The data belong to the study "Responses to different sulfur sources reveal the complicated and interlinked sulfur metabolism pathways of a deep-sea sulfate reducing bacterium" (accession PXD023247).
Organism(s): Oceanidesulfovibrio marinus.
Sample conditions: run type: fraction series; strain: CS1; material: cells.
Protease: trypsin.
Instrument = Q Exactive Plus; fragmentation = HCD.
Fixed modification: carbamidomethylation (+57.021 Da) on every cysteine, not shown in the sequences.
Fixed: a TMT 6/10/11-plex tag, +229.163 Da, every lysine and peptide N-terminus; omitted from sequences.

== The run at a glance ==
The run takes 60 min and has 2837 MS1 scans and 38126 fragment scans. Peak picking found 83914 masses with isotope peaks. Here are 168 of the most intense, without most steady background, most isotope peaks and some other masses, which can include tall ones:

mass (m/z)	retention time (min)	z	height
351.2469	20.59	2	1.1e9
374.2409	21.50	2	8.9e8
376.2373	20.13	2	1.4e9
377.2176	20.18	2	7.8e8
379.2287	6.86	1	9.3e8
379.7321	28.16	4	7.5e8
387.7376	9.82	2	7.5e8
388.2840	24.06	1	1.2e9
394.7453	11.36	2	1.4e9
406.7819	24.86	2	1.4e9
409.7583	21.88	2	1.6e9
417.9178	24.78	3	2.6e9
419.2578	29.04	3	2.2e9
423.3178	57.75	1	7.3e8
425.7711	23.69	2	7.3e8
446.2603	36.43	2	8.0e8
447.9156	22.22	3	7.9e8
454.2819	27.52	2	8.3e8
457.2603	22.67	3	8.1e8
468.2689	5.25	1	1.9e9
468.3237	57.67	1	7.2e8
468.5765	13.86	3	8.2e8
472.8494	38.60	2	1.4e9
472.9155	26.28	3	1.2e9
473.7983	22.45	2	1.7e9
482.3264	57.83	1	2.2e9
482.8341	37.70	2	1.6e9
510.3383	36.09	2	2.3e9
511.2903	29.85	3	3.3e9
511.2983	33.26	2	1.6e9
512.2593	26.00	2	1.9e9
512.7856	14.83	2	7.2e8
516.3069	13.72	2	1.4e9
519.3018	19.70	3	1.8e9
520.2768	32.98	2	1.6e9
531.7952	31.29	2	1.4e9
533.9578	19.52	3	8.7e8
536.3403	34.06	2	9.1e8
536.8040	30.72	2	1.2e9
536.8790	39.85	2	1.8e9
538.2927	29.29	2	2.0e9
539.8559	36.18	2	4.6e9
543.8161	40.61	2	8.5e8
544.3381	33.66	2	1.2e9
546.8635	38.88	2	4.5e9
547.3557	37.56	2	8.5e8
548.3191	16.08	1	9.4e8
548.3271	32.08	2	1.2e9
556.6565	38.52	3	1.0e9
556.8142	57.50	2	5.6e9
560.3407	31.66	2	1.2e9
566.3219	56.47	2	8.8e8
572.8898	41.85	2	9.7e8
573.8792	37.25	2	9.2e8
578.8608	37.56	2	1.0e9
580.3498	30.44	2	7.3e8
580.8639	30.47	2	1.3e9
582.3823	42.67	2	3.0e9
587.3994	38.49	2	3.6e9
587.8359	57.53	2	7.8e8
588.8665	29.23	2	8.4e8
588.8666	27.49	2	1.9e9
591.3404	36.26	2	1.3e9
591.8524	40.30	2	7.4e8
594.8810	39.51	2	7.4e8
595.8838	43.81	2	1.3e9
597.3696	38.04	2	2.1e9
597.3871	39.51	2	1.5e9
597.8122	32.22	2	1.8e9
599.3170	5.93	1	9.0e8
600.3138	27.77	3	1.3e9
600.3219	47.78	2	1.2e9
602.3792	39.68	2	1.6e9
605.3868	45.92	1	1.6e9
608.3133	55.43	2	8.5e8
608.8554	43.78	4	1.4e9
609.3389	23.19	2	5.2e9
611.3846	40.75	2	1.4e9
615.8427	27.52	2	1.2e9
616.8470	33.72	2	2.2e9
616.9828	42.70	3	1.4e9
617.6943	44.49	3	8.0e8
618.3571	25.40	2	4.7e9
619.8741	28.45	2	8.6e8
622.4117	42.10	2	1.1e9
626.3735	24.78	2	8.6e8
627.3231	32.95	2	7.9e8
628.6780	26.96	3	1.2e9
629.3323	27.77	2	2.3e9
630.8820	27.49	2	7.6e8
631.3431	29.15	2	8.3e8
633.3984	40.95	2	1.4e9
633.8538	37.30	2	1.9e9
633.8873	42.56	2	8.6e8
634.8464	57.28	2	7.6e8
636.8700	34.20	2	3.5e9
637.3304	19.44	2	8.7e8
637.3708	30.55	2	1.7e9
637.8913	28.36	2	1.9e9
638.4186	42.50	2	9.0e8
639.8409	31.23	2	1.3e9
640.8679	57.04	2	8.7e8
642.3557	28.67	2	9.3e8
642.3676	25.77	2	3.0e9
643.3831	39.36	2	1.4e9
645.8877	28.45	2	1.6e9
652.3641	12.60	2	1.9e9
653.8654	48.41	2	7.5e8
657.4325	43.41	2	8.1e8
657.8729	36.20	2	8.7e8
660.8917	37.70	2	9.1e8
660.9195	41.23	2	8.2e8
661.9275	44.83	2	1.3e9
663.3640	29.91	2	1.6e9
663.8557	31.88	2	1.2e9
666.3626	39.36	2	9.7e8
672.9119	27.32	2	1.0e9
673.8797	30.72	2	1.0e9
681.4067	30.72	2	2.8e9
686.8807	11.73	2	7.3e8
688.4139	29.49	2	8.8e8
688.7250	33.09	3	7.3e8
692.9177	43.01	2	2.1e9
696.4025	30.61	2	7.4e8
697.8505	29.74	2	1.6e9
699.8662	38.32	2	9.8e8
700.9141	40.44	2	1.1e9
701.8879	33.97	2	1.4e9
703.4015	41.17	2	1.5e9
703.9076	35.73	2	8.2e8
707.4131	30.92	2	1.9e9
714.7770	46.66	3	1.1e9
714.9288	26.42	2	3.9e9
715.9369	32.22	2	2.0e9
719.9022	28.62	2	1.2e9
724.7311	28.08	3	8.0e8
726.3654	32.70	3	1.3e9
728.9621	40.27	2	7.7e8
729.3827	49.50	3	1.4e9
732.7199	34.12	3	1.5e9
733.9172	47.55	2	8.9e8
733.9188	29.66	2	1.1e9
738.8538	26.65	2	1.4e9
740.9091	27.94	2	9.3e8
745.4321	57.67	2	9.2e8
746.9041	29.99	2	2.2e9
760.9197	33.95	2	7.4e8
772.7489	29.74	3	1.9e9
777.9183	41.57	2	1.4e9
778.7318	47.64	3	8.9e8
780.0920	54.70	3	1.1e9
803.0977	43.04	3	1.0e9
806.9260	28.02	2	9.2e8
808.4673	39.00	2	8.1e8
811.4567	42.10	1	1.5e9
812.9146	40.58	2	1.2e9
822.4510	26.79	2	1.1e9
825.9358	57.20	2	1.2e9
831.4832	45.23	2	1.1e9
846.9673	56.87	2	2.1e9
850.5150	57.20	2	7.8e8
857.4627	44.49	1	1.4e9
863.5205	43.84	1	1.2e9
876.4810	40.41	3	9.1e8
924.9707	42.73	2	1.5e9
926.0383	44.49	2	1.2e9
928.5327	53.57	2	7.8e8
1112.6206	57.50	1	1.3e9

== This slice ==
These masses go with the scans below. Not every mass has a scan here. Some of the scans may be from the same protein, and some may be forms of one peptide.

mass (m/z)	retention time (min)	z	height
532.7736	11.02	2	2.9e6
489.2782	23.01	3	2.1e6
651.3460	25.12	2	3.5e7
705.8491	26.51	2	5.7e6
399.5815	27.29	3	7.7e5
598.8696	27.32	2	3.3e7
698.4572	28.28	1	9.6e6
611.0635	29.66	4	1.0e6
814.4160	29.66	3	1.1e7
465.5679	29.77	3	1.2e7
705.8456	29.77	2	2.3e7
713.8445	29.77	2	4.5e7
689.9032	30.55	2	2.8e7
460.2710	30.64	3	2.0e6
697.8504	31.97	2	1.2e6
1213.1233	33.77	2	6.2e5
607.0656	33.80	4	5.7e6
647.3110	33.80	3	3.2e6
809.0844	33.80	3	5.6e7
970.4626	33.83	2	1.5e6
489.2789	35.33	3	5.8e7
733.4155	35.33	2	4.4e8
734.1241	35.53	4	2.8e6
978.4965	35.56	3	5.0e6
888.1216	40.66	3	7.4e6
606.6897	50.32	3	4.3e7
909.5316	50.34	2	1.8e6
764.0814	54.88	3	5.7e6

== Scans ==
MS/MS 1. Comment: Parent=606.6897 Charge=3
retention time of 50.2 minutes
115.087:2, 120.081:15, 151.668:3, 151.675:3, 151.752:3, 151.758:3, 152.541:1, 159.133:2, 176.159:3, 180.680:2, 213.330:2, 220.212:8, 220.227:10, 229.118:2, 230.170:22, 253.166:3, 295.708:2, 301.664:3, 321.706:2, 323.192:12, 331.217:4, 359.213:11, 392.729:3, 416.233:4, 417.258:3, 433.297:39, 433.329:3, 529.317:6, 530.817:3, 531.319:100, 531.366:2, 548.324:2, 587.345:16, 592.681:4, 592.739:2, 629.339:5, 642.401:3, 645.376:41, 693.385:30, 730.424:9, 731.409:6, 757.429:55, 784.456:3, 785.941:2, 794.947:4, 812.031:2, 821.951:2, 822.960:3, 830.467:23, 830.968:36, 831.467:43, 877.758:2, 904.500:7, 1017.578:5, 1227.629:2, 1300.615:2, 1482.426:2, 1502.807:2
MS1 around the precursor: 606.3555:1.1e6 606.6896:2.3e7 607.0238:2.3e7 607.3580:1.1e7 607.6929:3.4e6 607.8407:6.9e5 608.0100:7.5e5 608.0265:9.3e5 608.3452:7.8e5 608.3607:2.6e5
Peaks accounted for: {"433.297": "y2+", "548.324": "y3+", "645.376": "y4+", "323.192": "y4++", "531.319": "y7++", "730.424": "y11++", "359.213": "b1+", "416.233": "b2+", "529.317": "b3+", "642.401": "b4+", "757.429": "b5+", "904.500": "b6+", "1017.578": "b7+", "587.345": "b8++", "693.385": "b10++", "784.456": "y5-NH3+", "392.729": "y5-NH3++", "331.217": "a1+", "229.118": "internal LD", "417.258": "internal FLR", "120.081": "F immonium", "230.170": "tag ion"}
Peptide matches:
* EGILDFLRPDGK - very high
From: S-adenosylmethionine synthase (metK, A0A6P1ZJX8)

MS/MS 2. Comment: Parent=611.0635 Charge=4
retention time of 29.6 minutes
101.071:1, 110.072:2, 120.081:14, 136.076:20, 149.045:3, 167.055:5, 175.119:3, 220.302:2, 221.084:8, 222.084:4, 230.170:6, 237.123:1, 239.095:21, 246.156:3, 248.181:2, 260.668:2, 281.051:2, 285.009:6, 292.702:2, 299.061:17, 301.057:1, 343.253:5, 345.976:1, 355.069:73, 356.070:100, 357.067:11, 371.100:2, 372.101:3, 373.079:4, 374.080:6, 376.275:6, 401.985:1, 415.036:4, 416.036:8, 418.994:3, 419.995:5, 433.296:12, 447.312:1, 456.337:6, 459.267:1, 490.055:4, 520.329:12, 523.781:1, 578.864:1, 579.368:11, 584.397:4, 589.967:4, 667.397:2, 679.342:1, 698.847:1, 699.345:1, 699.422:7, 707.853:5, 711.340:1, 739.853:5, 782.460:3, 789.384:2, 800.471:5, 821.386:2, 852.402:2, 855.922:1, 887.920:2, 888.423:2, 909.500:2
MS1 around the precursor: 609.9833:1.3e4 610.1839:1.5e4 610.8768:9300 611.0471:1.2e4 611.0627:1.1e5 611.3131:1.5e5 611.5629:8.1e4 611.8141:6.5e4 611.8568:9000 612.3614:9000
Peaks accounted for: {"376.275": "y1+", "433.296": "y2+", "520.329": "y3+", "260.668": "y3++", "667.397": "y4+", "909.500": "y8+", "523.781": "y9++", "711.340": "y13++", "739.853": "y14++", "821.386": "y15++", "343.253": "b1+", "456.337": "b2+", "584.397": "b3+", "699.422": "b4+", "800.471": "b5+", "852.402": "b15++", "887.920": "b16++", "679.342": "y13-CH4SO++", "707.853": "y14-CH4SO++", "789.384": "y15-CH4SO++", "782.460": "b5-H2O+", "101.071": "Q immonium", "110.072": "H immonium", "120.081": "F immonium", "136.076": "Y immonium", "230.170": "tag ion", "888.423": "b16++ iso1"}
Peptide matches:
* IIQDTYGGM[Oxidation]GNHGGGAFSGK - very high
From: S-adenosylmethionine synthase (metK, A0A6P1ZJX8)

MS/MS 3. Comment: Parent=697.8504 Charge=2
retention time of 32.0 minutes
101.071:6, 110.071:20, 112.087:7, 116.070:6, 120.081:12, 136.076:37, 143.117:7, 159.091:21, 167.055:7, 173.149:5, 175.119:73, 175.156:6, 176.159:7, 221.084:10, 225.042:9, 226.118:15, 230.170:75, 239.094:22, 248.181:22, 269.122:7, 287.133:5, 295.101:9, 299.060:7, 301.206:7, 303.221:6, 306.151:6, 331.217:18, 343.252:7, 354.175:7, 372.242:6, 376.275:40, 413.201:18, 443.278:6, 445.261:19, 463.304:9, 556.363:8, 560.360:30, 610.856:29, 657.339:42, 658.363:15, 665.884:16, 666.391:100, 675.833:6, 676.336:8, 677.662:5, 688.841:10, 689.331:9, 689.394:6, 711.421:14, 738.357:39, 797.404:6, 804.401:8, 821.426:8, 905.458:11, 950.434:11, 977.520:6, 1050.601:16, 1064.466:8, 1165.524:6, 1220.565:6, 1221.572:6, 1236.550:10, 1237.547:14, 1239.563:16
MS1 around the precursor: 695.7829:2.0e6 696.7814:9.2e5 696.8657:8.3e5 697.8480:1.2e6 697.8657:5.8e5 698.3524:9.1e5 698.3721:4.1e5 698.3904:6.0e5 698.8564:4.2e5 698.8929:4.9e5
Peaks accounted for: {"175.119": "y1+", "738.357": "y5+", "950.434": "y7+", "1064.466": "y8+", "331.217": "b1+", "445.261": "b2+", "657.339": "b4+", "804.401": "b5+", "905.458": "b6+", "1220.565": "b8+", "287.133": "y2-NH3+", "303.221": "a1+", "688.841": "precursor-H2O++", "689.331": "precursor-NH3++", "112.087": "R-NH3 immonium", "120.081": "F immonium", "159.091": "W immonium", "230.170": "tag ion", "1221.572": "b8+ iso1"}
Peptide matches:
* TNPDFTWER - very high
From: S-adenosylmethionine synthase (metK, A0A6P1ZJX8)

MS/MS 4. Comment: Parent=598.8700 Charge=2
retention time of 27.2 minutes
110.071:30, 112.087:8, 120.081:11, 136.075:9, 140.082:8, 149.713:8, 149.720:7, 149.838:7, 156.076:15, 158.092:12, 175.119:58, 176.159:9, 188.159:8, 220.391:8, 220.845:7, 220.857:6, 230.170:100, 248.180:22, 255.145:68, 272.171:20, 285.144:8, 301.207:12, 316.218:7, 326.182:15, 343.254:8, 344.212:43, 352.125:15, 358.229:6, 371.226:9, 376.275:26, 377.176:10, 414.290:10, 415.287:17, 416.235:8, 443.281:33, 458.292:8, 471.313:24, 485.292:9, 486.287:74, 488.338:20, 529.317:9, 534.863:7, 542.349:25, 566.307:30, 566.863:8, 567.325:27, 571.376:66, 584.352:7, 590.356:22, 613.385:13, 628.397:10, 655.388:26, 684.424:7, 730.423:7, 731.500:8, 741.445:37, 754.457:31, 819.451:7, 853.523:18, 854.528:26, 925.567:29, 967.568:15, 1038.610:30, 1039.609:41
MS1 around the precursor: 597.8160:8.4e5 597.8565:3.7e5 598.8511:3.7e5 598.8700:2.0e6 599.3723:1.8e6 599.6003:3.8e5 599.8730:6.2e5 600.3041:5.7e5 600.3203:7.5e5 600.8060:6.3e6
Peaks accounted for: {"175.119": "y1+", "272.171": "y2+", "584.352": "y6+", "655.388": "y7+", "754.457": "y8+", "853.523": "y9+", "344.212": "b1+", "443.281": "b2+", "542.349": "b3+", "613.385": "b4+", "684.424": "b5+", "741.445": "b6+", "854.528": "b7+", "925.567": "b8+", "158.092": "y1-NH3+", "255.145": "y2-NH3+", "326.182": "y3-NH3+", "567.325": "y6-NH3+", "316.218": "a1+", "415.287": "a2+", "590.356": "precursor-NH3++", "112.087": "R-NH3 immonium", "230.170": "tag ion"}
Peptide matches:
* NVVAAGLAPR - very high
From: S-adenosylmethionine synthase (metK, A0A6P1ZJX8)

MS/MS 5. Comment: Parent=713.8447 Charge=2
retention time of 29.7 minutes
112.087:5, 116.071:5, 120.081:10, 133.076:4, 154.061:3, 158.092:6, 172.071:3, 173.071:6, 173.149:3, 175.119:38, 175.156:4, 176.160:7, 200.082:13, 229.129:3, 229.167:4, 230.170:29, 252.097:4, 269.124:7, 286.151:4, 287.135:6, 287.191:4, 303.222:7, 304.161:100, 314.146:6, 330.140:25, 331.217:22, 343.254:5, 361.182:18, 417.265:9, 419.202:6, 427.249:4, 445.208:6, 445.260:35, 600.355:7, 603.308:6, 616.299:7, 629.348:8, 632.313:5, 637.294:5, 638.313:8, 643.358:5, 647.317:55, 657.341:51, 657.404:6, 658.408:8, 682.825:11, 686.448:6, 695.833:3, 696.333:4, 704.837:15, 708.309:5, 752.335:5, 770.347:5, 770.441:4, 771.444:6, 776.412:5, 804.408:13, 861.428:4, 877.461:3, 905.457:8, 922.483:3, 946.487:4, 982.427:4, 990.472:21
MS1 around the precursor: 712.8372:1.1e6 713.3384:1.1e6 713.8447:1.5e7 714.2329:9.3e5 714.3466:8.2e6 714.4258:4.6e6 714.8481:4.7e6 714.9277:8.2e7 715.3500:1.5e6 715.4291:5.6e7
Compared with scan 3, this peptide measures about 31.99 Da heavier. The peaks in common include scan 3's b1+, b2+, b4+, b5+, b6+ and y1+. Shifted by that mass: that scan's y5+ to 770.347, y7+ to 982.427.
Peaks accounted for: {"175.119": "y1+", "304.161": "y2+", "770.347": "y5+", "982.427": "y7+", "331.217": "b1+", "445.260": "b2+", "657.341": "b4+", "804.408": "b5+", "905.457": "b6+", "158.092": "y1-NH3+", "286.151": "y2-H2O+", "287.135": "y2-NH3+", "752.335": "y5-H2O+", "427.249": "b2-H2O+", "303.222": "a1+", "417.265": "a2+", "629.348": "a4+", "776.412": "a5+", "877.461": "a6+", "704.837": "precursor-H2O++", "112.087": "R-NH3 immonium", "120.081": "F immonium", "230.170": "tag ion"}
Peptide matches:
* TNPDFTW[Dioxidation]ER - high
From: S-adenosylmethionine synthase (metK, A0A6P1ZJX8)

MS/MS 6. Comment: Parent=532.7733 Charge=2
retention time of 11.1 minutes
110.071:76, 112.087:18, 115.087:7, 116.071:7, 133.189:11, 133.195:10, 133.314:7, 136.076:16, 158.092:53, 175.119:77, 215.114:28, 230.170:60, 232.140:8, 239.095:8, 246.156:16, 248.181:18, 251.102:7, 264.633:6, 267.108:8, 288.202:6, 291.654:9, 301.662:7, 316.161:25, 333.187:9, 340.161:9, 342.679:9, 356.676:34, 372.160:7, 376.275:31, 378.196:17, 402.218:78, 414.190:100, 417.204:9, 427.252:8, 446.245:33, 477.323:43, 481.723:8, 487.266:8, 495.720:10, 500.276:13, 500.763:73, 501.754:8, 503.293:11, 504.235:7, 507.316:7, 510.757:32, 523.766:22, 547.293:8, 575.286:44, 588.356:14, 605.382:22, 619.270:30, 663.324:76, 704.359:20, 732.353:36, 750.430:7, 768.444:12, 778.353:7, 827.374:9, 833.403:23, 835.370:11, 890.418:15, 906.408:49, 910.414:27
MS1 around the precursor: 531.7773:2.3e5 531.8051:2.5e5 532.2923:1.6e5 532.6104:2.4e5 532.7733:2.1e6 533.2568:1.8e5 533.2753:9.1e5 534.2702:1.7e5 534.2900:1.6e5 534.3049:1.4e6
Peaks accounted for: {"175.119": "y1+", "232.140": "y2+", "333.187": "y3+", "503.293": "y5+", "663.324": "y6+", "778.353": "y7+", "402.218": "b2+", "619.270": "b4+", "732.353": "b5+", "833.403": "b6+", "890.418": "b7+", "158.092": "y1-NH3+", "215.114": "y2-NH3+", "316.161": "y3-NH3+", "704.359": "a5+", "523.766": "precursor-H2O++", "112.087": "R-NH3 immonium", "230.170": "tag ion"}
Peptide matches:
* GDCGLTGR - very high
From: S-adenosylmethionine synthase (metK, A0A6P1ZJX8)

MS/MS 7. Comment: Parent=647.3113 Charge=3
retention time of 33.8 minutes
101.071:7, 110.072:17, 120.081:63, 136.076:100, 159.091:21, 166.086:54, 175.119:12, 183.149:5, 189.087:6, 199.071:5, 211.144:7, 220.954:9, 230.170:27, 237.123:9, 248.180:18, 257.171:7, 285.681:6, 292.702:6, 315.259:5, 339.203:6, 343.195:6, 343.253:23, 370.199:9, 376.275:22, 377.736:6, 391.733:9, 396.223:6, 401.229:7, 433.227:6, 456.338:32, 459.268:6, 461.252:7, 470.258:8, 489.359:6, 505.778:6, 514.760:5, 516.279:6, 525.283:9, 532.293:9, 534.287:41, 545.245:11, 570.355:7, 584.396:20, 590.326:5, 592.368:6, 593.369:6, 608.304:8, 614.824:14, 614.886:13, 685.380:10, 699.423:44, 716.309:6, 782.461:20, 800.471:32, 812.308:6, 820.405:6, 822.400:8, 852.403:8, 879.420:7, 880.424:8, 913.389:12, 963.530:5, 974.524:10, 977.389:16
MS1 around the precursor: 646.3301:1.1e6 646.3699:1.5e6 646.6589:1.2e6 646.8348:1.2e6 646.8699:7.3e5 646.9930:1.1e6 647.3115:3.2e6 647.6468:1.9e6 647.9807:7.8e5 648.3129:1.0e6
Relative to scan 2, the neutral mass is about 501.31 Da lighter. Shared peaks include scan 2's b1+, b2+, b3+, b4+, b5+ and b15++. Shifted by that mass: that scan's y4+ to 166.086 (y1+ here).
Peaks accounted for: {"166.086": "y1+", "237.123": "y2+", "545.245": "y6+", "716.309": "y8+", "977.389": "y11+", "343.253": "b1+", "456.338": "b2+", "584.396": "b3+", "699.423": "b4+", "800.471": "b5+", "963.530": "b6+", "852.403": "b15++", "913.389": "y11-CH4SO+", "782.461": "b5-H2O+", "315.259": "a1+", "101.071": "Q immonium", "110.072": "H immonium", "120.081": "F immonium", "136.076": "Y immonium", "230.170": "tag ion"}
Peptide matches:
* IIQDTYGGM[Oxidation]GNHGGGAF - very high
From: S-adenosylmethionine synthase (metK, A0A6P1ZJX8)

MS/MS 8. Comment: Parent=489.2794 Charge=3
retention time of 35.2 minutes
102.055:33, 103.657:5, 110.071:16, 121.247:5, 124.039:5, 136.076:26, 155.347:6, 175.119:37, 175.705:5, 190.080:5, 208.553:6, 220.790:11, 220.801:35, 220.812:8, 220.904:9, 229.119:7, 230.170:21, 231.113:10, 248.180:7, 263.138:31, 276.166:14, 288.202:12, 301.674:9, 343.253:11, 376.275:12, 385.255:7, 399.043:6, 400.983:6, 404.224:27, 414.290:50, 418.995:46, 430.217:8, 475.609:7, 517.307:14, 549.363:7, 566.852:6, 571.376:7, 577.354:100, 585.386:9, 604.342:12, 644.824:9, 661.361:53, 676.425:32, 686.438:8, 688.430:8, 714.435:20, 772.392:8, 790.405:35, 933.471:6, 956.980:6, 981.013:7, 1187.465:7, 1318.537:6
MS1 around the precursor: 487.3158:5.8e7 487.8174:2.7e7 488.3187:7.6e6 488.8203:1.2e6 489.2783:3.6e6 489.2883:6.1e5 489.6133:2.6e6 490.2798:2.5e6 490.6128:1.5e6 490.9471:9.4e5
Peaks accounted for: {"175.119": "y1+", "276.166": "y2+", "404.224": "y3+", "517.307": "y4+", "604.342": "y5+", "661.361": "y6+", "790.405": "y7+", "343.253": "b1+", "414.290": "b2+", "577.354": "b3+", "676.425": "b4+", "772.392": "y7-H2O+", "549.363": "a3+", "229.119": "internal VE", "263.138": "internal YV", "102.055": "E immonium", "136.076": "Y immonium", "230.170": "tag ion"}
Peptide matches:
* LAYVEGSLQTR - very high
From: Single-stranded DNA-binding protein (DQK91_13305, A0A6P1ZJ08)

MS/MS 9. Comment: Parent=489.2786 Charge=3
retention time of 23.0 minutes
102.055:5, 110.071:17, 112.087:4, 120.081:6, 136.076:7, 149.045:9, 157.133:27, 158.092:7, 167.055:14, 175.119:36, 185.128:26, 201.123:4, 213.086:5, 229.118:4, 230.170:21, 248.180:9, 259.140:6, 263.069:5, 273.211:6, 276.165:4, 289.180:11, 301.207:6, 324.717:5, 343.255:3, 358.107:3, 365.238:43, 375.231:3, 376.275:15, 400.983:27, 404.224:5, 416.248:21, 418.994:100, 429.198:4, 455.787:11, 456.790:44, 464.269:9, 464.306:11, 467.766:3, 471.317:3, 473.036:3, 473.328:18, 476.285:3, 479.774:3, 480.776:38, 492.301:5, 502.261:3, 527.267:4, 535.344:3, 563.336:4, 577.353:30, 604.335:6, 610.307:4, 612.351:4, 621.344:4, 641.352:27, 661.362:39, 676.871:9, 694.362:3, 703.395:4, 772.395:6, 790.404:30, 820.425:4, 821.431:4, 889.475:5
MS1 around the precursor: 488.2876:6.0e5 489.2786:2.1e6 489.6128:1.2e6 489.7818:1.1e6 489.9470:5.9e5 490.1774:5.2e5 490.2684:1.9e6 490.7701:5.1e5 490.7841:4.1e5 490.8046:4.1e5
The same precursor as scan 8, but 12 min earlier. Shared peaks include that scan's b1+, b3+, y1+, y2+, y3+, y5+, y6+ and y7+.
Peaks accounted for: {"175.119": "y1+", "276.165": "y2+", "404.224": "y3+", "604.335": "y5+", "661.362": "y6+", "790.404": "y7+", "889.475": "y8+", "343.255": "b1+", "577.353": "b3+", "158.092": "y1-NH3+", "259.140": "y2-NH3+", "772.395": "y7-H2O+", "102.055": "E immonium", "112.087": "R-NH3 immonium", "136.076": "Y immonium", "230.170": "tag ion"}
Peptide matches:
* LAYVEGSLQTR - very high
From: Single-stranded DNA-binding protein (DQK91_13305, A0A6P1ZJ08)

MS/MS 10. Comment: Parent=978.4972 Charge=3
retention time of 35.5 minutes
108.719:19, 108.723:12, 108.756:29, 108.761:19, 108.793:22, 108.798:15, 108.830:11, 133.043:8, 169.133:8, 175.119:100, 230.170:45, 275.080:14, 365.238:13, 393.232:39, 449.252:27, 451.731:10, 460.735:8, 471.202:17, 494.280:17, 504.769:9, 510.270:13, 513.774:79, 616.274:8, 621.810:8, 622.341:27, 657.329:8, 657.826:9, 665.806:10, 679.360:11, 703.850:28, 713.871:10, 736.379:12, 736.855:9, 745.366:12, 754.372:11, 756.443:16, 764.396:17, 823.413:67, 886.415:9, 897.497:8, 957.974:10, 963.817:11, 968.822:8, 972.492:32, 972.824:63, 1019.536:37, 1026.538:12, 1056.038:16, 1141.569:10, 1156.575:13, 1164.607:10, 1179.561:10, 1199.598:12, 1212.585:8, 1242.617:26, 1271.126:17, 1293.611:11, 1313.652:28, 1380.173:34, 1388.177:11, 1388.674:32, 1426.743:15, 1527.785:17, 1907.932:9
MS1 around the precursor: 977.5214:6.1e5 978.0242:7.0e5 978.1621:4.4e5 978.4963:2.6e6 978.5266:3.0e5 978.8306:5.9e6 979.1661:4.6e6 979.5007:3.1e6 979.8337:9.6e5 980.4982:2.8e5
Peaks accounted for: {"175.119": "y1+", "897.497": "y5+", "449.252": "y5++", "1026.538": "y6+", "513.774": "y6++", "1141.569": "y7+", "1242.617": "y8+", "621.810": "y8++", "1313.652": "y9+", "657.329": "y9++", "1426.743": "y10+", "713.871": "y10++", "1527.785": "y11+", "764.396": "y11++", "957.974": "y14++", "1056.038": "y16++", "1156.575": "y19++", "1271.126": "y21++", "393.232": "b1+", "494.280": "b2+", "622.341": "b3+", "679.360": "b4+", "736.379": "b5+", "823.413": "b6+", "1019.536": "b8+", "1179.561": "b9+", "1293.611": "b10+", "1907.932": "b16+", "1380.173": "b21++", "504.769": "y6-H2O++", "1388.674": "b11-H2O+", "365.238": "a1+", "972.492": "precursor-H2O+++", "972.824": "precursor-NH3+++", "275.080": "internal CN", "471.202": "internal PVCN", "133.043": "C(cam) immonium", "230.170": "tag ion", "657.826": "y9++ iso1"}
Peptide matches:
* YTQGGSPVCNLTLATDESYKDR - very high
From: Single-stranded DNA-binding protein (DQK91_13305, A0A6P1ZJ08)

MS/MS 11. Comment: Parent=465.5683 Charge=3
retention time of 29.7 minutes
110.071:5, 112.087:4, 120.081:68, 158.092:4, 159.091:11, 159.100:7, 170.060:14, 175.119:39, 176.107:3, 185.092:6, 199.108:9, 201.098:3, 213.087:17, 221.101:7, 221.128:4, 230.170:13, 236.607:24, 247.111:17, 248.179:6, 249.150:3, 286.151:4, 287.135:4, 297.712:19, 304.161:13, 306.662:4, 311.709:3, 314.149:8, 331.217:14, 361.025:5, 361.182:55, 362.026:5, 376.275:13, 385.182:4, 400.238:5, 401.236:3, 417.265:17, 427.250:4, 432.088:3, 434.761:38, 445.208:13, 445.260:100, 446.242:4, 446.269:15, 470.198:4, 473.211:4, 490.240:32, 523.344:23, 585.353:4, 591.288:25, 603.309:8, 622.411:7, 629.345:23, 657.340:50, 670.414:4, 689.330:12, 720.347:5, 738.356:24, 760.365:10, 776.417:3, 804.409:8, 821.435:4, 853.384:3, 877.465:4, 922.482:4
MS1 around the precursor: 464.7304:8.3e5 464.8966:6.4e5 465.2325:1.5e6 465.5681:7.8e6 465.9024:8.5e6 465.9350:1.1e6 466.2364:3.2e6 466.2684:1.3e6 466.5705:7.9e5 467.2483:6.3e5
The same neutral mass as scan 3, in a different charge state, but 2 min earlier. Shared peaks include scan 3's b1+, b2+, b4+, b5+, y1+ and y5+.
Peaks accounted for: {"175.119": "y1+", "304.161": "y2+", "490.240": "y3+", "591.288": "y4+", "738.356": "y5+", "853.384": "y6+", "331.217": "b1+", "445.260": "b2+", "657.340": "b4+", "804.409": "b5+", "158.092": "y1-NH3+", "286.151": "y2-H2O+", "287.135": "y2-NH3+", "473.211": "y3-NH3+", "720.347": "y5-H2O+", "427.250": "b2-H2O+", "417.265": "a2+", "629.345": "a4+", "776.417": "a5+", "185.092": "internal PD-CO", "213.087": "internal PD", "112.087": "R-NH3 immonium", "120.081": "F immonium", "159.091": "W immonium", "230.170": "tag ion"}
Peptide matches:
* TNPDFTWER - very high
From: S-adenosylmethionine synthase (metK, A0A6P1ZJX8)

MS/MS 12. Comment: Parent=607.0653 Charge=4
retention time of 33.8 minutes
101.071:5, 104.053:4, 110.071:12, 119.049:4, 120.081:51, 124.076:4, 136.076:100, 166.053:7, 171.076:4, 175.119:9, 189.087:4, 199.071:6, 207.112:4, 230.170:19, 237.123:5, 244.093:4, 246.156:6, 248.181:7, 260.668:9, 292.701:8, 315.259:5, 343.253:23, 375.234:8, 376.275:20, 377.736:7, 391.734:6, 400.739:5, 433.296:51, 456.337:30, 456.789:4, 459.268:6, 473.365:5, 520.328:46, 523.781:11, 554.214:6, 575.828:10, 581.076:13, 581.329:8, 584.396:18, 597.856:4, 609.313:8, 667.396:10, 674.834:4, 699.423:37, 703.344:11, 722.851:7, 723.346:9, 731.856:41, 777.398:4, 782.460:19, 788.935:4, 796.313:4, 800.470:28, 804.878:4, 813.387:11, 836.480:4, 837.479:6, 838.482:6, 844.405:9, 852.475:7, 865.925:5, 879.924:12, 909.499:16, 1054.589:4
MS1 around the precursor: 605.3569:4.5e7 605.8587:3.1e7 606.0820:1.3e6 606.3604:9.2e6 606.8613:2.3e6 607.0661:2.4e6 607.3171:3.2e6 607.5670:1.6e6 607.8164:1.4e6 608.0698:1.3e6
Against scan 2, the neutral mass is about 15.99 Da lighter. Recurring here: scan 2's b5+, y1+, y2+, y3+, y3++, y4+, y8+ and y9++. Shifted by that mass, divided by the ion's charge: that scan's b15++ to 844.405, b16++ to 879.924, y13++ to 703.344, y14++ to 731.856, y15++ to 813.387.
Peaks accounted for: {"376.275": "y1+", "433.296": "y2+", "520.328": "y3+", "260.668": "y3++", "667.396": "y4+", "852.475": "y7+", "909.499": "y8+", "523.781": "y9++", "609.313": "y11++", "674.834": "y12++", "703.344": "y13++", "731.856": "y14++", "813.387": "y15++", "343.253": "b1+", "456.337": "b2+", "584.396": "b3+", "699.423": "b4+", "800.470": "b5+", "844.405": "b15++", "879.924": "b16++", "722.851": "y14-H2O++", "723.346": "y14-NH3++", "804.878": "y15-NH3++", "782.460": "b5-H2O+", "315.259": "a1+", "244.093": "internal QD", "101.071": "Q immonium", "104.053": "M immonium", "110.071": "H immonium", "120.081": "F immonium", "136.076": "Y immonium", "230.170": "tag ion"}
Peptide matches:
* IIQDTYGGMGNHGGGAFSGK - very high
From: S-adenosylmethionine synthase (metK, A0A6P1ZJX8)

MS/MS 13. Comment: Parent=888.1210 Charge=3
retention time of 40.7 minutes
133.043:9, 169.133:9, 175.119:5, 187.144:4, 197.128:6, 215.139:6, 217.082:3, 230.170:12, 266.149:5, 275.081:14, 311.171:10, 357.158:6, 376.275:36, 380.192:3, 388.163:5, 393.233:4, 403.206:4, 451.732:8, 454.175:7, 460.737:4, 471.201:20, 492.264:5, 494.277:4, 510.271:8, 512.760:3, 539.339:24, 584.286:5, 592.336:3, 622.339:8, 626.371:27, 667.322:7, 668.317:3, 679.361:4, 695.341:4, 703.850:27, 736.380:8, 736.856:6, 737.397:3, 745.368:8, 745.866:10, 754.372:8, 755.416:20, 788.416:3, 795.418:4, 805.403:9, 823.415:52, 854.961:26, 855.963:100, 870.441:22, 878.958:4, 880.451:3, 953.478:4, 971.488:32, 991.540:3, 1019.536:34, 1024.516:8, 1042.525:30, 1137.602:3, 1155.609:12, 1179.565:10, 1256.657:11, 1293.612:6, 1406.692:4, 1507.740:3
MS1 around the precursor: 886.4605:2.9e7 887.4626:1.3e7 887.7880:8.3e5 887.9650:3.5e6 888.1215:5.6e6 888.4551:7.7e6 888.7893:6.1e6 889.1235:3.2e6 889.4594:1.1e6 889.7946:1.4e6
Against scan 10, this peptide measures about 271.13 Da lighter. Recurring here: that scan's b2+, b3+, b4+, b5+, b6+, b8+, b9+ and b10+. Shifted by that mass: scan 10's y5+ to 626.371 (y3+ here), y6+ to 755.416 (y4+ here), y7+ to 870.441 (y5+ here), y8+ to 971.488 (y6+ here), y9+ to 1042.525 (y7+ here).
Peaks accounted for: {"376.275": "y1+", "539.339": "y2+", "626.371": "y3+", "755.416": "y4+", "870.441": "y5+", "971.488": "y6+", "1042.525": "y7+", "1155.609": "y8+", "1256.657": "y9+", "393.233": "b1+", "494.277": "b2+", "622.339": "b3+", "679.361": "b4+", "736.380": "b5+", "823.415": "b6+", "1019.536": "b8+", "1179.565": "b9+", "1293.612": "b10+", "1406.692": "b11+", "1507.740": "b12+", "737.397": "y4-H2O+", "953.478": "y6-H2O+", "1024.516": "y7-H2O+", "512.760": "y7-H2O++", "1137.602": "y8-H2O+", "805.403": "b6-H2O+", "795.418": "a6+", "991.540": "a8+", "169.133": "internal PV-CO", "187.144": "internal LT-CO", "197.128": "internal PV", "215.139": "internal LT", "217.082": "internal TD", "275.081": "internal CN", "357.158": "internal PVC", "388.163": "internal CNL", "471.201": "internal PVCN", "584.286": "internal PVCNL", "133.043": "C(cam) immonium", "230.170": "tag ion"}
Peptide matches:
* YTQGGSPVCNLTLATDESYK - very high
From: Single-stranded DNA-binding protein (DQK91_13305, A0A6P1ZJ08)

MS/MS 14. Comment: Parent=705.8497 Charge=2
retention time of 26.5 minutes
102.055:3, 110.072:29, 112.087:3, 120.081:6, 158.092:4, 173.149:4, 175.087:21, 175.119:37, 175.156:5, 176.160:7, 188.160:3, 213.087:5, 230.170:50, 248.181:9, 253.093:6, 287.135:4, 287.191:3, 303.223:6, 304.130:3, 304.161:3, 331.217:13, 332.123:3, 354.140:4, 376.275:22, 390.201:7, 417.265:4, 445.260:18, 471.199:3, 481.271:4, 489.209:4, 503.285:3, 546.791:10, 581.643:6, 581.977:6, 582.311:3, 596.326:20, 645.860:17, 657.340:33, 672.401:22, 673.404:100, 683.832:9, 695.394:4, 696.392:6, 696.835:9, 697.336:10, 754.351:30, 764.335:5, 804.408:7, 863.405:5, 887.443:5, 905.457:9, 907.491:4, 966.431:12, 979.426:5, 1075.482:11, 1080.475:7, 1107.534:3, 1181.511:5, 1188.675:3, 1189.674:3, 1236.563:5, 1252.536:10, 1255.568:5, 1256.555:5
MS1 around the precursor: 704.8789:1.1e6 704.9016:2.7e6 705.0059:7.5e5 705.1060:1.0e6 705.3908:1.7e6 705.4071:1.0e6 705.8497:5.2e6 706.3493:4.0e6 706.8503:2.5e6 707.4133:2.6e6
Against scan 3, the neutral mass is about 16.00 Da heavier. Recurring here: scan 3's b1+, b2+, b4+, b5+, b6+ and y1+. Moved by the same mass: scan 3's b8+ to 1236.563, y5+ to 754.351, y7+ to 966.431, y8+ to 1080.475.
Peaks accounted for: {"175.119": "y1+", "304.161": "y2+", "754.351": "y5+", "966.431": "y7+", "1080.475": "y8+", "331.217": "b1+", "445.260": "b2+", "657.340": "b4+", "804.408": "b5+", "905.457": "b6+", "1107.534": "b7+", "1236.563": "b8+", "158.092": "y1-NH3+", "287.135": "y2-NH3+", "489.209": "y3-NH3+", "887.443": "b6-H2O+", "303.223": "a1+", "417.265": "a2+", "696.835": "precursor-H2O++", "697.336": "precursor-NH3++", "102.055": "E immonium", "112.087": "R-NH3 immonium", "120.081": "F immonium", "230.170": "tag ion"}
Peptide matches:
* TNPDFTW[Oxidation]ER - high
From: S-adenosylmethionine synthase (metK, A0A6P1ZJX8)

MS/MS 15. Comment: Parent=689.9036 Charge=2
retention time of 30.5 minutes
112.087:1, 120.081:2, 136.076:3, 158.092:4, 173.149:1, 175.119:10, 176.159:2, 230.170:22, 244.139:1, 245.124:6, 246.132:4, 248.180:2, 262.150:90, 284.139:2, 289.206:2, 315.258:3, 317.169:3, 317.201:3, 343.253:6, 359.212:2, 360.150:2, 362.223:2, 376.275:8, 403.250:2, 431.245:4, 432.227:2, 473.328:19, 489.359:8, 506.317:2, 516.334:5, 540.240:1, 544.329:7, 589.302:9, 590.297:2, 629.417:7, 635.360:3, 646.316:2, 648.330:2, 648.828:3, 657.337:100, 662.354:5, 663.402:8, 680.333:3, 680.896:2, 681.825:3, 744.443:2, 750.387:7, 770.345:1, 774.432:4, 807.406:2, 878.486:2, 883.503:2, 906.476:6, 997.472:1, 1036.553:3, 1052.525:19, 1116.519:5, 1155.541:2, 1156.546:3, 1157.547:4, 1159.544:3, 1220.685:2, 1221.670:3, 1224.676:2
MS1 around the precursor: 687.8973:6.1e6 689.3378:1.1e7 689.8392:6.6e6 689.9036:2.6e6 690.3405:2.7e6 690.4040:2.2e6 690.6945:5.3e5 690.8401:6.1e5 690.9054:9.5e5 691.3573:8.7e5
Peaks accounted for: {"376.275": "y1+", "473.328": "y2+", "629.417": "y4+", "744.443": "y5+", "1036.553": "y7+", "343.253": "b1+", "506.317": "b2+", "635.360": "b3+", "750.387": "b4+", "807.406": "b5+", "906.476": "b6+", "315.258": "a1+", "878.486": "a6+", "680.896": "precursor-H2O++", "136.076": "Y immonium", "230.170": "tag ion"}
Peptide matches:
* LYEDGVPK - very high
From: S-adenosylmethionine synthase (metK, A0A6P1ZJX8)

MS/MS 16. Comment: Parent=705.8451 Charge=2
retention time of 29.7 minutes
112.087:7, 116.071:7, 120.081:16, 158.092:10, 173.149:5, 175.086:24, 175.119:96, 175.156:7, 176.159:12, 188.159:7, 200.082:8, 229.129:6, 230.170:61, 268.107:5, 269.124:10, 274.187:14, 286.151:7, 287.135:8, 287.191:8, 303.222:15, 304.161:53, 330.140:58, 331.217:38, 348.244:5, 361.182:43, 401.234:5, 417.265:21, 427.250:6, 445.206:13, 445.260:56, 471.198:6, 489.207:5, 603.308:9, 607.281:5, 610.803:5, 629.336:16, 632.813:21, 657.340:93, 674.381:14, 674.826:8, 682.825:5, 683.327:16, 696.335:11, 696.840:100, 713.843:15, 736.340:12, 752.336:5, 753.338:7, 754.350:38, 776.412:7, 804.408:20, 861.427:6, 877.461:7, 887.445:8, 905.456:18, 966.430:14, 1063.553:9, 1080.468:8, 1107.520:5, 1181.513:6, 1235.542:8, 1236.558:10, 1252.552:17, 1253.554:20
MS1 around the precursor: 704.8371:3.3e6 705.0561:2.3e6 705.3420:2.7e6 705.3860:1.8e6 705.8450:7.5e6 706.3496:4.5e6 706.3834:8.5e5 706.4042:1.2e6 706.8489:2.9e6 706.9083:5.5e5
The same precursor as scan 14, but 3 min later. Shared peaks include scan 14's b5+, b6+, b7+, y1+, y2+, y5+, y7+ and y8+.
Peaks accounted for: {"175.119": "y1+", "304.161": "y2+", "607.281": "y4+", "754.350": "y5+", "966.430": "y7+", "1080.468": "y8+", "331.217": "b1+", "445.260": "b2+", "657.340": "b4+", "804.408": "b5+", "905.456": "b6+", "1107.520": "b7+", "158.092": "y1-NH3+", "286.151": "y2-H2O+", "287.135": "y2-NH3+", "489.207": "y3-NH3+", "736.340": "y5-H2O+", "427.250": "b2-H2O+", "887.445": "b6-H2O+", "303.222": "a1+", "417.265": "a2+", "776.412": "a5+", "877.461": "a6+", "696.840": "precursor-H2O++", "112.087": "R-NH3 immonium", "120.081": "F immonium", "230.170": "tag ion"}
Peptide matches:
* TNPDFTW[Oxidation]ER - high
From: S-adenosylmethionine synthase (metK, A0A6P1ZJX8)

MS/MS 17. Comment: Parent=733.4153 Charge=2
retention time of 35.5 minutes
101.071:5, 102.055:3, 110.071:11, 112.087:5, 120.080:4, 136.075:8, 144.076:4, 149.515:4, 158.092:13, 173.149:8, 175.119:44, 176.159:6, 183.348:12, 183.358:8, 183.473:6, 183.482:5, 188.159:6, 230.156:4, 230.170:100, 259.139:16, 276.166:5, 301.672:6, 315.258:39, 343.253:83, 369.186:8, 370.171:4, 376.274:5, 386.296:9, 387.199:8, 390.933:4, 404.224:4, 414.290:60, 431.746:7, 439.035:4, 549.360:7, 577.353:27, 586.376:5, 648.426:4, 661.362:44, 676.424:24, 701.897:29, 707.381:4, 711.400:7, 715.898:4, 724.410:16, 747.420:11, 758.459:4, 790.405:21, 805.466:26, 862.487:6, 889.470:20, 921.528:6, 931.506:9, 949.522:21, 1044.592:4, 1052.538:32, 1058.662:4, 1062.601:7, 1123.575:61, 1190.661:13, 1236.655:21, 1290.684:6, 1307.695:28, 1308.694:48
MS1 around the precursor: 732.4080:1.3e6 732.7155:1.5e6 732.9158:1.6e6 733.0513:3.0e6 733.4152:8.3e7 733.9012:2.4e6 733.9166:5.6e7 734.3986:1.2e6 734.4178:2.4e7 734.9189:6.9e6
Same neutral mass as scan 8, at another charge and at about the same time. Shared peaks include that scan's b2+, b3+, b4+, y1+, y2+, y3+, y6+ and y7+.
Peaks accounted for: {"175.119": "y1+", "276.166": "y2+", "404.224": "y3+", "661.362": "y6+", "790.405": "y7+", "889.470": "y8+", "1052.538": "y9+", "1123.575": "y10+", "343.253": "b1+", "414.290": "b2+", "577.353": "b3+", "676.424": "b4+", "805.466": "b5+", "862.487": "b6+", "949.522": "b7+", "1062.601": "b8+", "1190.661": "b9+", "158.092": "y1-NH3+", "259.139": "y2-NH3+", "387.199": "y3-NH3+", "931.506": "b7-H2O+", "1044.592": "b8-H2O+", "315.258": "a1+", "386.296": "a2+", "549.360": "a3+", "648.426": "a4+", "921.528": "a7+", "724.410": "precursor-H2O++", "101.071": "Q immonium", "102.055": "E immonium", "112.087": "R-NH3 immonium", "136.075": "Y immonium", "230.170": "tag ion"}
Peptide matches:
* LAYVEGSLQTR - very high
From: Single-stranded DNA-binding protein (DQK91_13305, A0A6P1ZJ08)

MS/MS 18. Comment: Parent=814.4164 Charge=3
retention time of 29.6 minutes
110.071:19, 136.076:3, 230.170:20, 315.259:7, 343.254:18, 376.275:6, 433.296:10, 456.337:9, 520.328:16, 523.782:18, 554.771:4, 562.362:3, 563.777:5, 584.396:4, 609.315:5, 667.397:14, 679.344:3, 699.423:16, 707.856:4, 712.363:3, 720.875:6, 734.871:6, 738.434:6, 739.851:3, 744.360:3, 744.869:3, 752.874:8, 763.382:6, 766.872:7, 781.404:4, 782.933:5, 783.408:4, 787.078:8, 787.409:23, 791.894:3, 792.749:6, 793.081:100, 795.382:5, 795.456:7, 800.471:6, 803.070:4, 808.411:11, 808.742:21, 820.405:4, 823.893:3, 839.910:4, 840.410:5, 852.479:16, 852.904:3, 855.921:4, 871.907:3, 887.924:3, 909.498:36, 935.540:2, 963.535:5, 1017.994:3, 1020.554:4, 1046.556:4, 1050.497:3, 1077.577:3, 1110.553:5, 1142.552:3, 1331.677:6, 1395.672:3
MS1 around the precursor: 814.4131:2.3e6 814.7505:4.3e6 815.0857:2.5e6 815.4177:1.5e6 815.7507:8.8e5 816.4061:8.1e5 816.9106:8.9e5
The same neutral mass as scan 2, in a different charge state and at about the same time. Shared peaks include that scan's b16++, y1+, y2+, y3+, y4+, y8+, y9++ and y14++.
Peaks accounted for: {"376.275": "y1+", "433.296": "y2+", "520.328": "y3+", "667.397": "y4+", "738.434": "y5+", "795.456": "y6+", "852.479": "y7+", "909.498": "y8+", "1046.556": "y9+", "523.782": "y9++", "609.315": "y11++", "739.851": "y14++", "871.907": "y16++", "343.254": "b1+", "456.337": "b2+", "584.396": "b3+", "699.423": "b4+", "800.471": "b5+", "963.535": "b6+", "1020.554": "b7+", "1077.577": "b8+", "1395.672": "b11+", "766.872": "b12++", "795.382": "b13++", "823.893": "b14++", "887.924": "b16++", "707.856": "y14-CH4SO++", "839.910": "y16-CH4SO++", "1331.677": "b11-CH4SO+", "315.259": "a1+", "935.540": "a6+", "793.081": "precursor-CH4SO+++", "808.411": "precursor-H2O+++", "808.742": "precursor-NH3+++", "110.071": "H immonium", "136.076": "Y immonium", "230.170": "tag ion", "840.410": "y16-CH4SO++ iso1"}
Peptide matches:
* IIQDTYGGM[Oxidation]GNHGGGAFSGK - very high
From: S-adenosylmethionine synthase (metK, A0A6P1ZJX8)

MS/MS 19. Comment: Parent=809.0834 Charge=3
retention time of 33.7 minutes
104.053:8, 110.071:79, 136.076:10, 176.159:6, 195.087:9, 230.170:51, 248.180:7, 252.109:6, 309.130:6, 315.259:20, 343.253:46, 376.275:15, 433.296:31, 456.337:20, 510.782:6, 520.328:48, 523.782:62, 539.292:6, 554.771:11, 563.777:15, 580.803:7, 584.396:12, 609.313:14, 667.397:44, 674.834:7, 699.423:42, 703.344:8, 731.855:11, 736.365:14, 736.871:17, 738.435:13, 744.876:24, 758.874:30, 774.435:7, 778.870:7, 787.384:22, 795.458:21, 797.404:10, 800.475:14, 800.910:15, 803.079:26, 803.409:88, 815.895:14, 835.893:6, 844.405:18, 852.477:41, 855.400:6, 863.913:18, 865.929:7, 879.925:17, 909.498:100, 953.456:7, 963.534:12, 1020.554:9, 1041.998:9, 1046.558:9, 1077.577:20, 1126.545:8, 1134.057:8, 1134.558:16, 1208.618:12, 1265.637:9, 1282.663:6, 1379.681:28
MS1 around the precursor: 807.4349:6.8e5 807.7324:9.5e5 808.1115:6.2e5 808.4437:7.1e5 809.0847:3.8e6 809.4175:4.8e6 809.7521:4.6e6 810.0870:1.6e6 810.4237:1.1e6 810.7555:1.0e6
The same neutral mass as scan 12, in a different charge state and at about the same time. The peaks in common include that scan's y4+, y7+, y8+, y9++, y11++, y12++, y13++ and y14++.
Peaks accounted for: {"376.275": "y1+", "433.296": "y2+", "520.328": "y3+", "667.397": "y4+", "738.435": "y5+", "795.458": "y6+", "852.477": "y7+", "909.498": "y8+", "1046.558": "y9+", "523.782": "y9++", "580.803": "y10++", "609.313": "y11++", "674.834": "y12++", "703.344": "y13++", "731.855": "y14++", "863.913": "y16++", "1041.998": "y19++", "343.253": "b1+", "456.337": "b2+", "584.396": "b3+", "699.423": "b4+", "800.475": "b5+", "963.534": "b6+", "1020.554": "b7+", "1077.577": "b8+", "1208.618": "b9+", "1265.637": "b10+", "1379.681": "b11+", "758.874": "b12++", "787.384": "b13++", "815.895": "b14++", "844.405": "b15++", "879.925": "b16++", "953.456": "b17++", "855.400": "y16-NH3++", "778.870": "b13-NH3++", "835.893": "b15-NH3++", "315.259": "a1+", "803.079": "precursor-H2O+++", "803.409": "precursor-NH3+++", "195.087": "internal HG", "252.109": "internal NH", "309.130": "internal GNH", "104.053": "M immonium", "110.071": "H immonium", "136.076": "Y immonium", "230.170": "tag ion"}
Peptide matches:
* IIQDTYGGMGNHGGGAFSGK - very high
From: S-adenosylmethionine synthase (metK, A0A6P1ZJX8)

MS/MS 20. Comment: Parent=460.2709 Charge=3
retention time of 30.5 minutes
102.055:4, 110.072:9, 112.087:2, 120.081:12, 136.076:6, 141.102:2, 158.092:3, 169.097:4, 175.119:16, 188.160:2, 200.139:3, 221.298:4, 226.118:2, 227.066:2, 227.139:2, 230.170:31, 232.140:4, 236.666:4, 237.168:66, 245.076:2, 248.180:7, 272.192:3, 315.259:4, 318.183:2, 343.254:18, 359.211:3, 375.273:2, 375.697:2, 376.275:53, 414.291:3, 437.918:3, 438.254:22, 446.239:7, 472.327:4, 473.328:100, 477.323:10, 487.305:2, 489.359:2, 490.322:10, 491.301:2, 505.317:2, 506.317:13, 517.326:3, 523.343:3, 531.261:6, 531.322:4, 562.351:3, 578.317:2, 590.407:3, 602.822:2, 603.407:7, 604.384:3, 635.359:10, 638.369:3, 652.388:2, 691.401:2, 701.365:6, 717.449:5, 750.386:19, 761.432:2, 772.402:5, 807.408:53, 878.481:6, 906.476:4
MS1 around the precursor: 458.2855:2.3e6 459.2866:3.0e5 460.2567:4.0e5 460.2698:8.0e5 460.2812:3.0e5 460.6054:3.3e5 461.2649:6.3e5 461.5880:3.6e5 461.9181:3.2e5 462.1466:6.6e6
Same neutral mass as scan 15, in a different charge state and at about the same time. The peaks in common include scan 15's b1+, b2+, b3+, b4+, b5+, b6+, y1+ and y2+.
Peaks accounted for: {"376.275": "y1+", "473.328": "y2+", "237.168": "y2++", "343.254": "b1+", "506.317": "b2+", "635.359": "b3+", "750.386": "b4+", "807.408": "b5+", "906.476": "b6+", "315.259": "a1+", "878.481": "a6+", "227.066": "internal ED-H2O", "245.076": "internal ED", "102.055": "E immonium", "136.076": "Y immonium", "230.170": "tag ion"}
Peptide matches:
* LYEDGVPK - very high
From: S-adenosylmethionine synthase (metK, A0A6P1ZJX8)

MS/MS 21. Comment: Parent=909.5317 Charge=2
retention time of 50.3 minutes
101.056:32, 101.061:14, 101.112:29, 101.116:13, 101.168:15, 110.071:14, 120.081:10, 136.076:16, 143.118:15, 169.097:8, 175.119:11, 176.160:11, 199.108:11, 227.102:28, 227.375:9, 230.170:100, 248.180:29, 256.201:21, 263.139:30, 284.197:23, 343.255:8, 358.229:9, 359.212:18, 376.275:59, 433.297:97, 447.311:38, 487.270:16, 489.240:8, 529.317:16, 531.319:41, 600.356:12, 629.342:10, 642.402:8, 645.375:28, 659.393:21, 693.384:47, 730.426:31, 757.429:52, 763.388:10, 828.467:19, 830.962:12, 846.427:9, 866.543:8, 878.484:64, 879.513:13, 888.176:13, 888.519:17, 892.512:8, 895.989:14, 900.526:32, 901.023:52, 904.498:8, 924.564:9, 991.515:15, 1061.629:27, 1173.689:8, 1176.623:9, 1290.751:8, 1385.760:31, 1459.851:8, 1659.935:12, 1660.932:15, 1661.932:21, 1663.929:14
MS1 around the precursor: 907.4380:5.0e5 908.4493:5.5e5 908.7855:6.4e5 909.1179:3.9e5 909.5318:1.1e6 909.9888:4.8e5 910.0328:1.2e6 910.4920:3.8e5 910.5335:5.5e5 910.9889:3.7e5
The same neutral mass as scan 1, at another charge and at about the same time. The peaks in common include scan 1's b4+, b5+, b6+, b10++, y2+, y4+, y7++ and y11++.
Peaks accounted for: {"376.275": "y1+", "433.297": "y2+", "645.375": "y4+", "1061.629": "y7+", "531.319": "y7++", "1459.851": "y11+", "730.426": "y11++", "359.212": "b1+", "529.317": "b3+", "642.402": "b4+", "757.429": "b5+", "904.498": "b6+", "1173.689": "b8+", "1385.760": "b10+", "693.384": "b10++", "900.526": "precursor-H2O++", "901.023": "precursor-NH3++", "284.197": "internal GIL", "120.081": "F immonium", "230.170": "tag ion"}
Peptide matches:
* EGILDFLRPDGK - very high
From: S-adenosylmethionine synthase (metK, A0A6P1ZJX8)

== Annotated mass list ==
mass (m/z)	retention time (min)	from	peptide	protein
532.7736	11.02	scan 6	GDCGLTGR	metK
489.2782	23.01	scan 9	LAYVEGSLQTR	Single-stranded DNA-binding protein (A0A6P1ZJ08)
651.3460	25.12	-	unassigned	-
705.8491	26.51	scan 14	TNPDFTW[Oxidation]ER	metK
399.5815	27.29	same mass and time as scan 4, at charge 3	NVVAAGLAPR	metK
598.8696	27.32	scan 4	NVVAAGLAPR	metK
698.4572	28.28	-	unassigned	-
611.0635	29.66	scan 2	IIQDTYGGM[Oxidation]GNHGGGAFSGK	metK
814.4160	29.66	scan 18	IIQDTYGGM[Oxidation]GNHGGGAFSGK	metK
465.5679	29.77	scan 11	TNPDFTWER	metK
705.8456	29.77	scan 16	TNPDFTW[Oxidation]ER	metK
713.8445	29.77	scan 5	TNPDFTW[Dioxidation]ER	metK
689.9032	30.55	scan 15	LYEDGVPK	metK
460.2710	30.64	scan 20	LYEDGVPK	metK
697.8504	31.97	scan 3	TNPDFTWER	metK
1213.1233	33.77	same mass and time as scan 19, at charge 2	IIQDTYGGMGNHGGGAFSGK	metK
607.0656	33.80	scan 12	IIQDTYGGMGNHGGGAFSGK	metK
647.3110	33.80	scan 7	IIQDTYGGM[Oxidation]GNHGGGAF	metK
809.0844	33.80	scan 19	IIQDTYGGMGNHGGGAFSGK	metK
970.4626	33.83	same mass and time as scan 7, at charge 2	IIQDTYGGM[Oxidation]GNHGGGAF	metK
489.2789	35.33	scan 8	LAYVEGSLQTR	Single-stranded DNA-binding protein (A0A6P1ZJ08)
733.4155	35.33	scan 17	LAYVEGSLQTR	Single-stranded DNA-binding protein (A0A6P1ZJ08)
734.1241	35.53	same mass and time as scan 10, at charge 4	YTQGGSPVCNLTLATDESYKDR	Single-stranded DNA-binding protein (A0A6P1ZJ08)
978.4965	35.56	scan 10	YTQGGSPVCNLTLATDESYKDR	Single-stranded DNA-binding protein (A0A6P1ZJ08)
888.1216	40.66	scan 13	YTQGGSPVCNLTLATDESYK	Single-stranded DNA-binding protein (A0A6P1ZJ08)
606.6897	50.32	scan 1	EGILDFLRPDGK	metK
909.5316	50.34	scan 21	EGILDFLRPDGK	metK
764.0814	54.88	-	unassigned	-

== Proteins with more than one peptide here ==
- Scans 1, 2, 3, 4, 5, 6, 7, 11, 12, 14, 15, 16, 18, 19, 20 and 21: 7 peptides of S-adenosylmethionine synthase (metK, A0A6P1ZJX8). These scans cover residues 159-170, 176-183, 242-249, 251-270, 289-298 and 368-376 of its 389 residues.
- Scans 8, 9, 10, 13 and 17: 3 peptides of Single-stranded DNA-binding protein (DQK91_13305, A0A6P1ZJ08). These scans cover residues 22-43 and 75-85 of its 173 residues.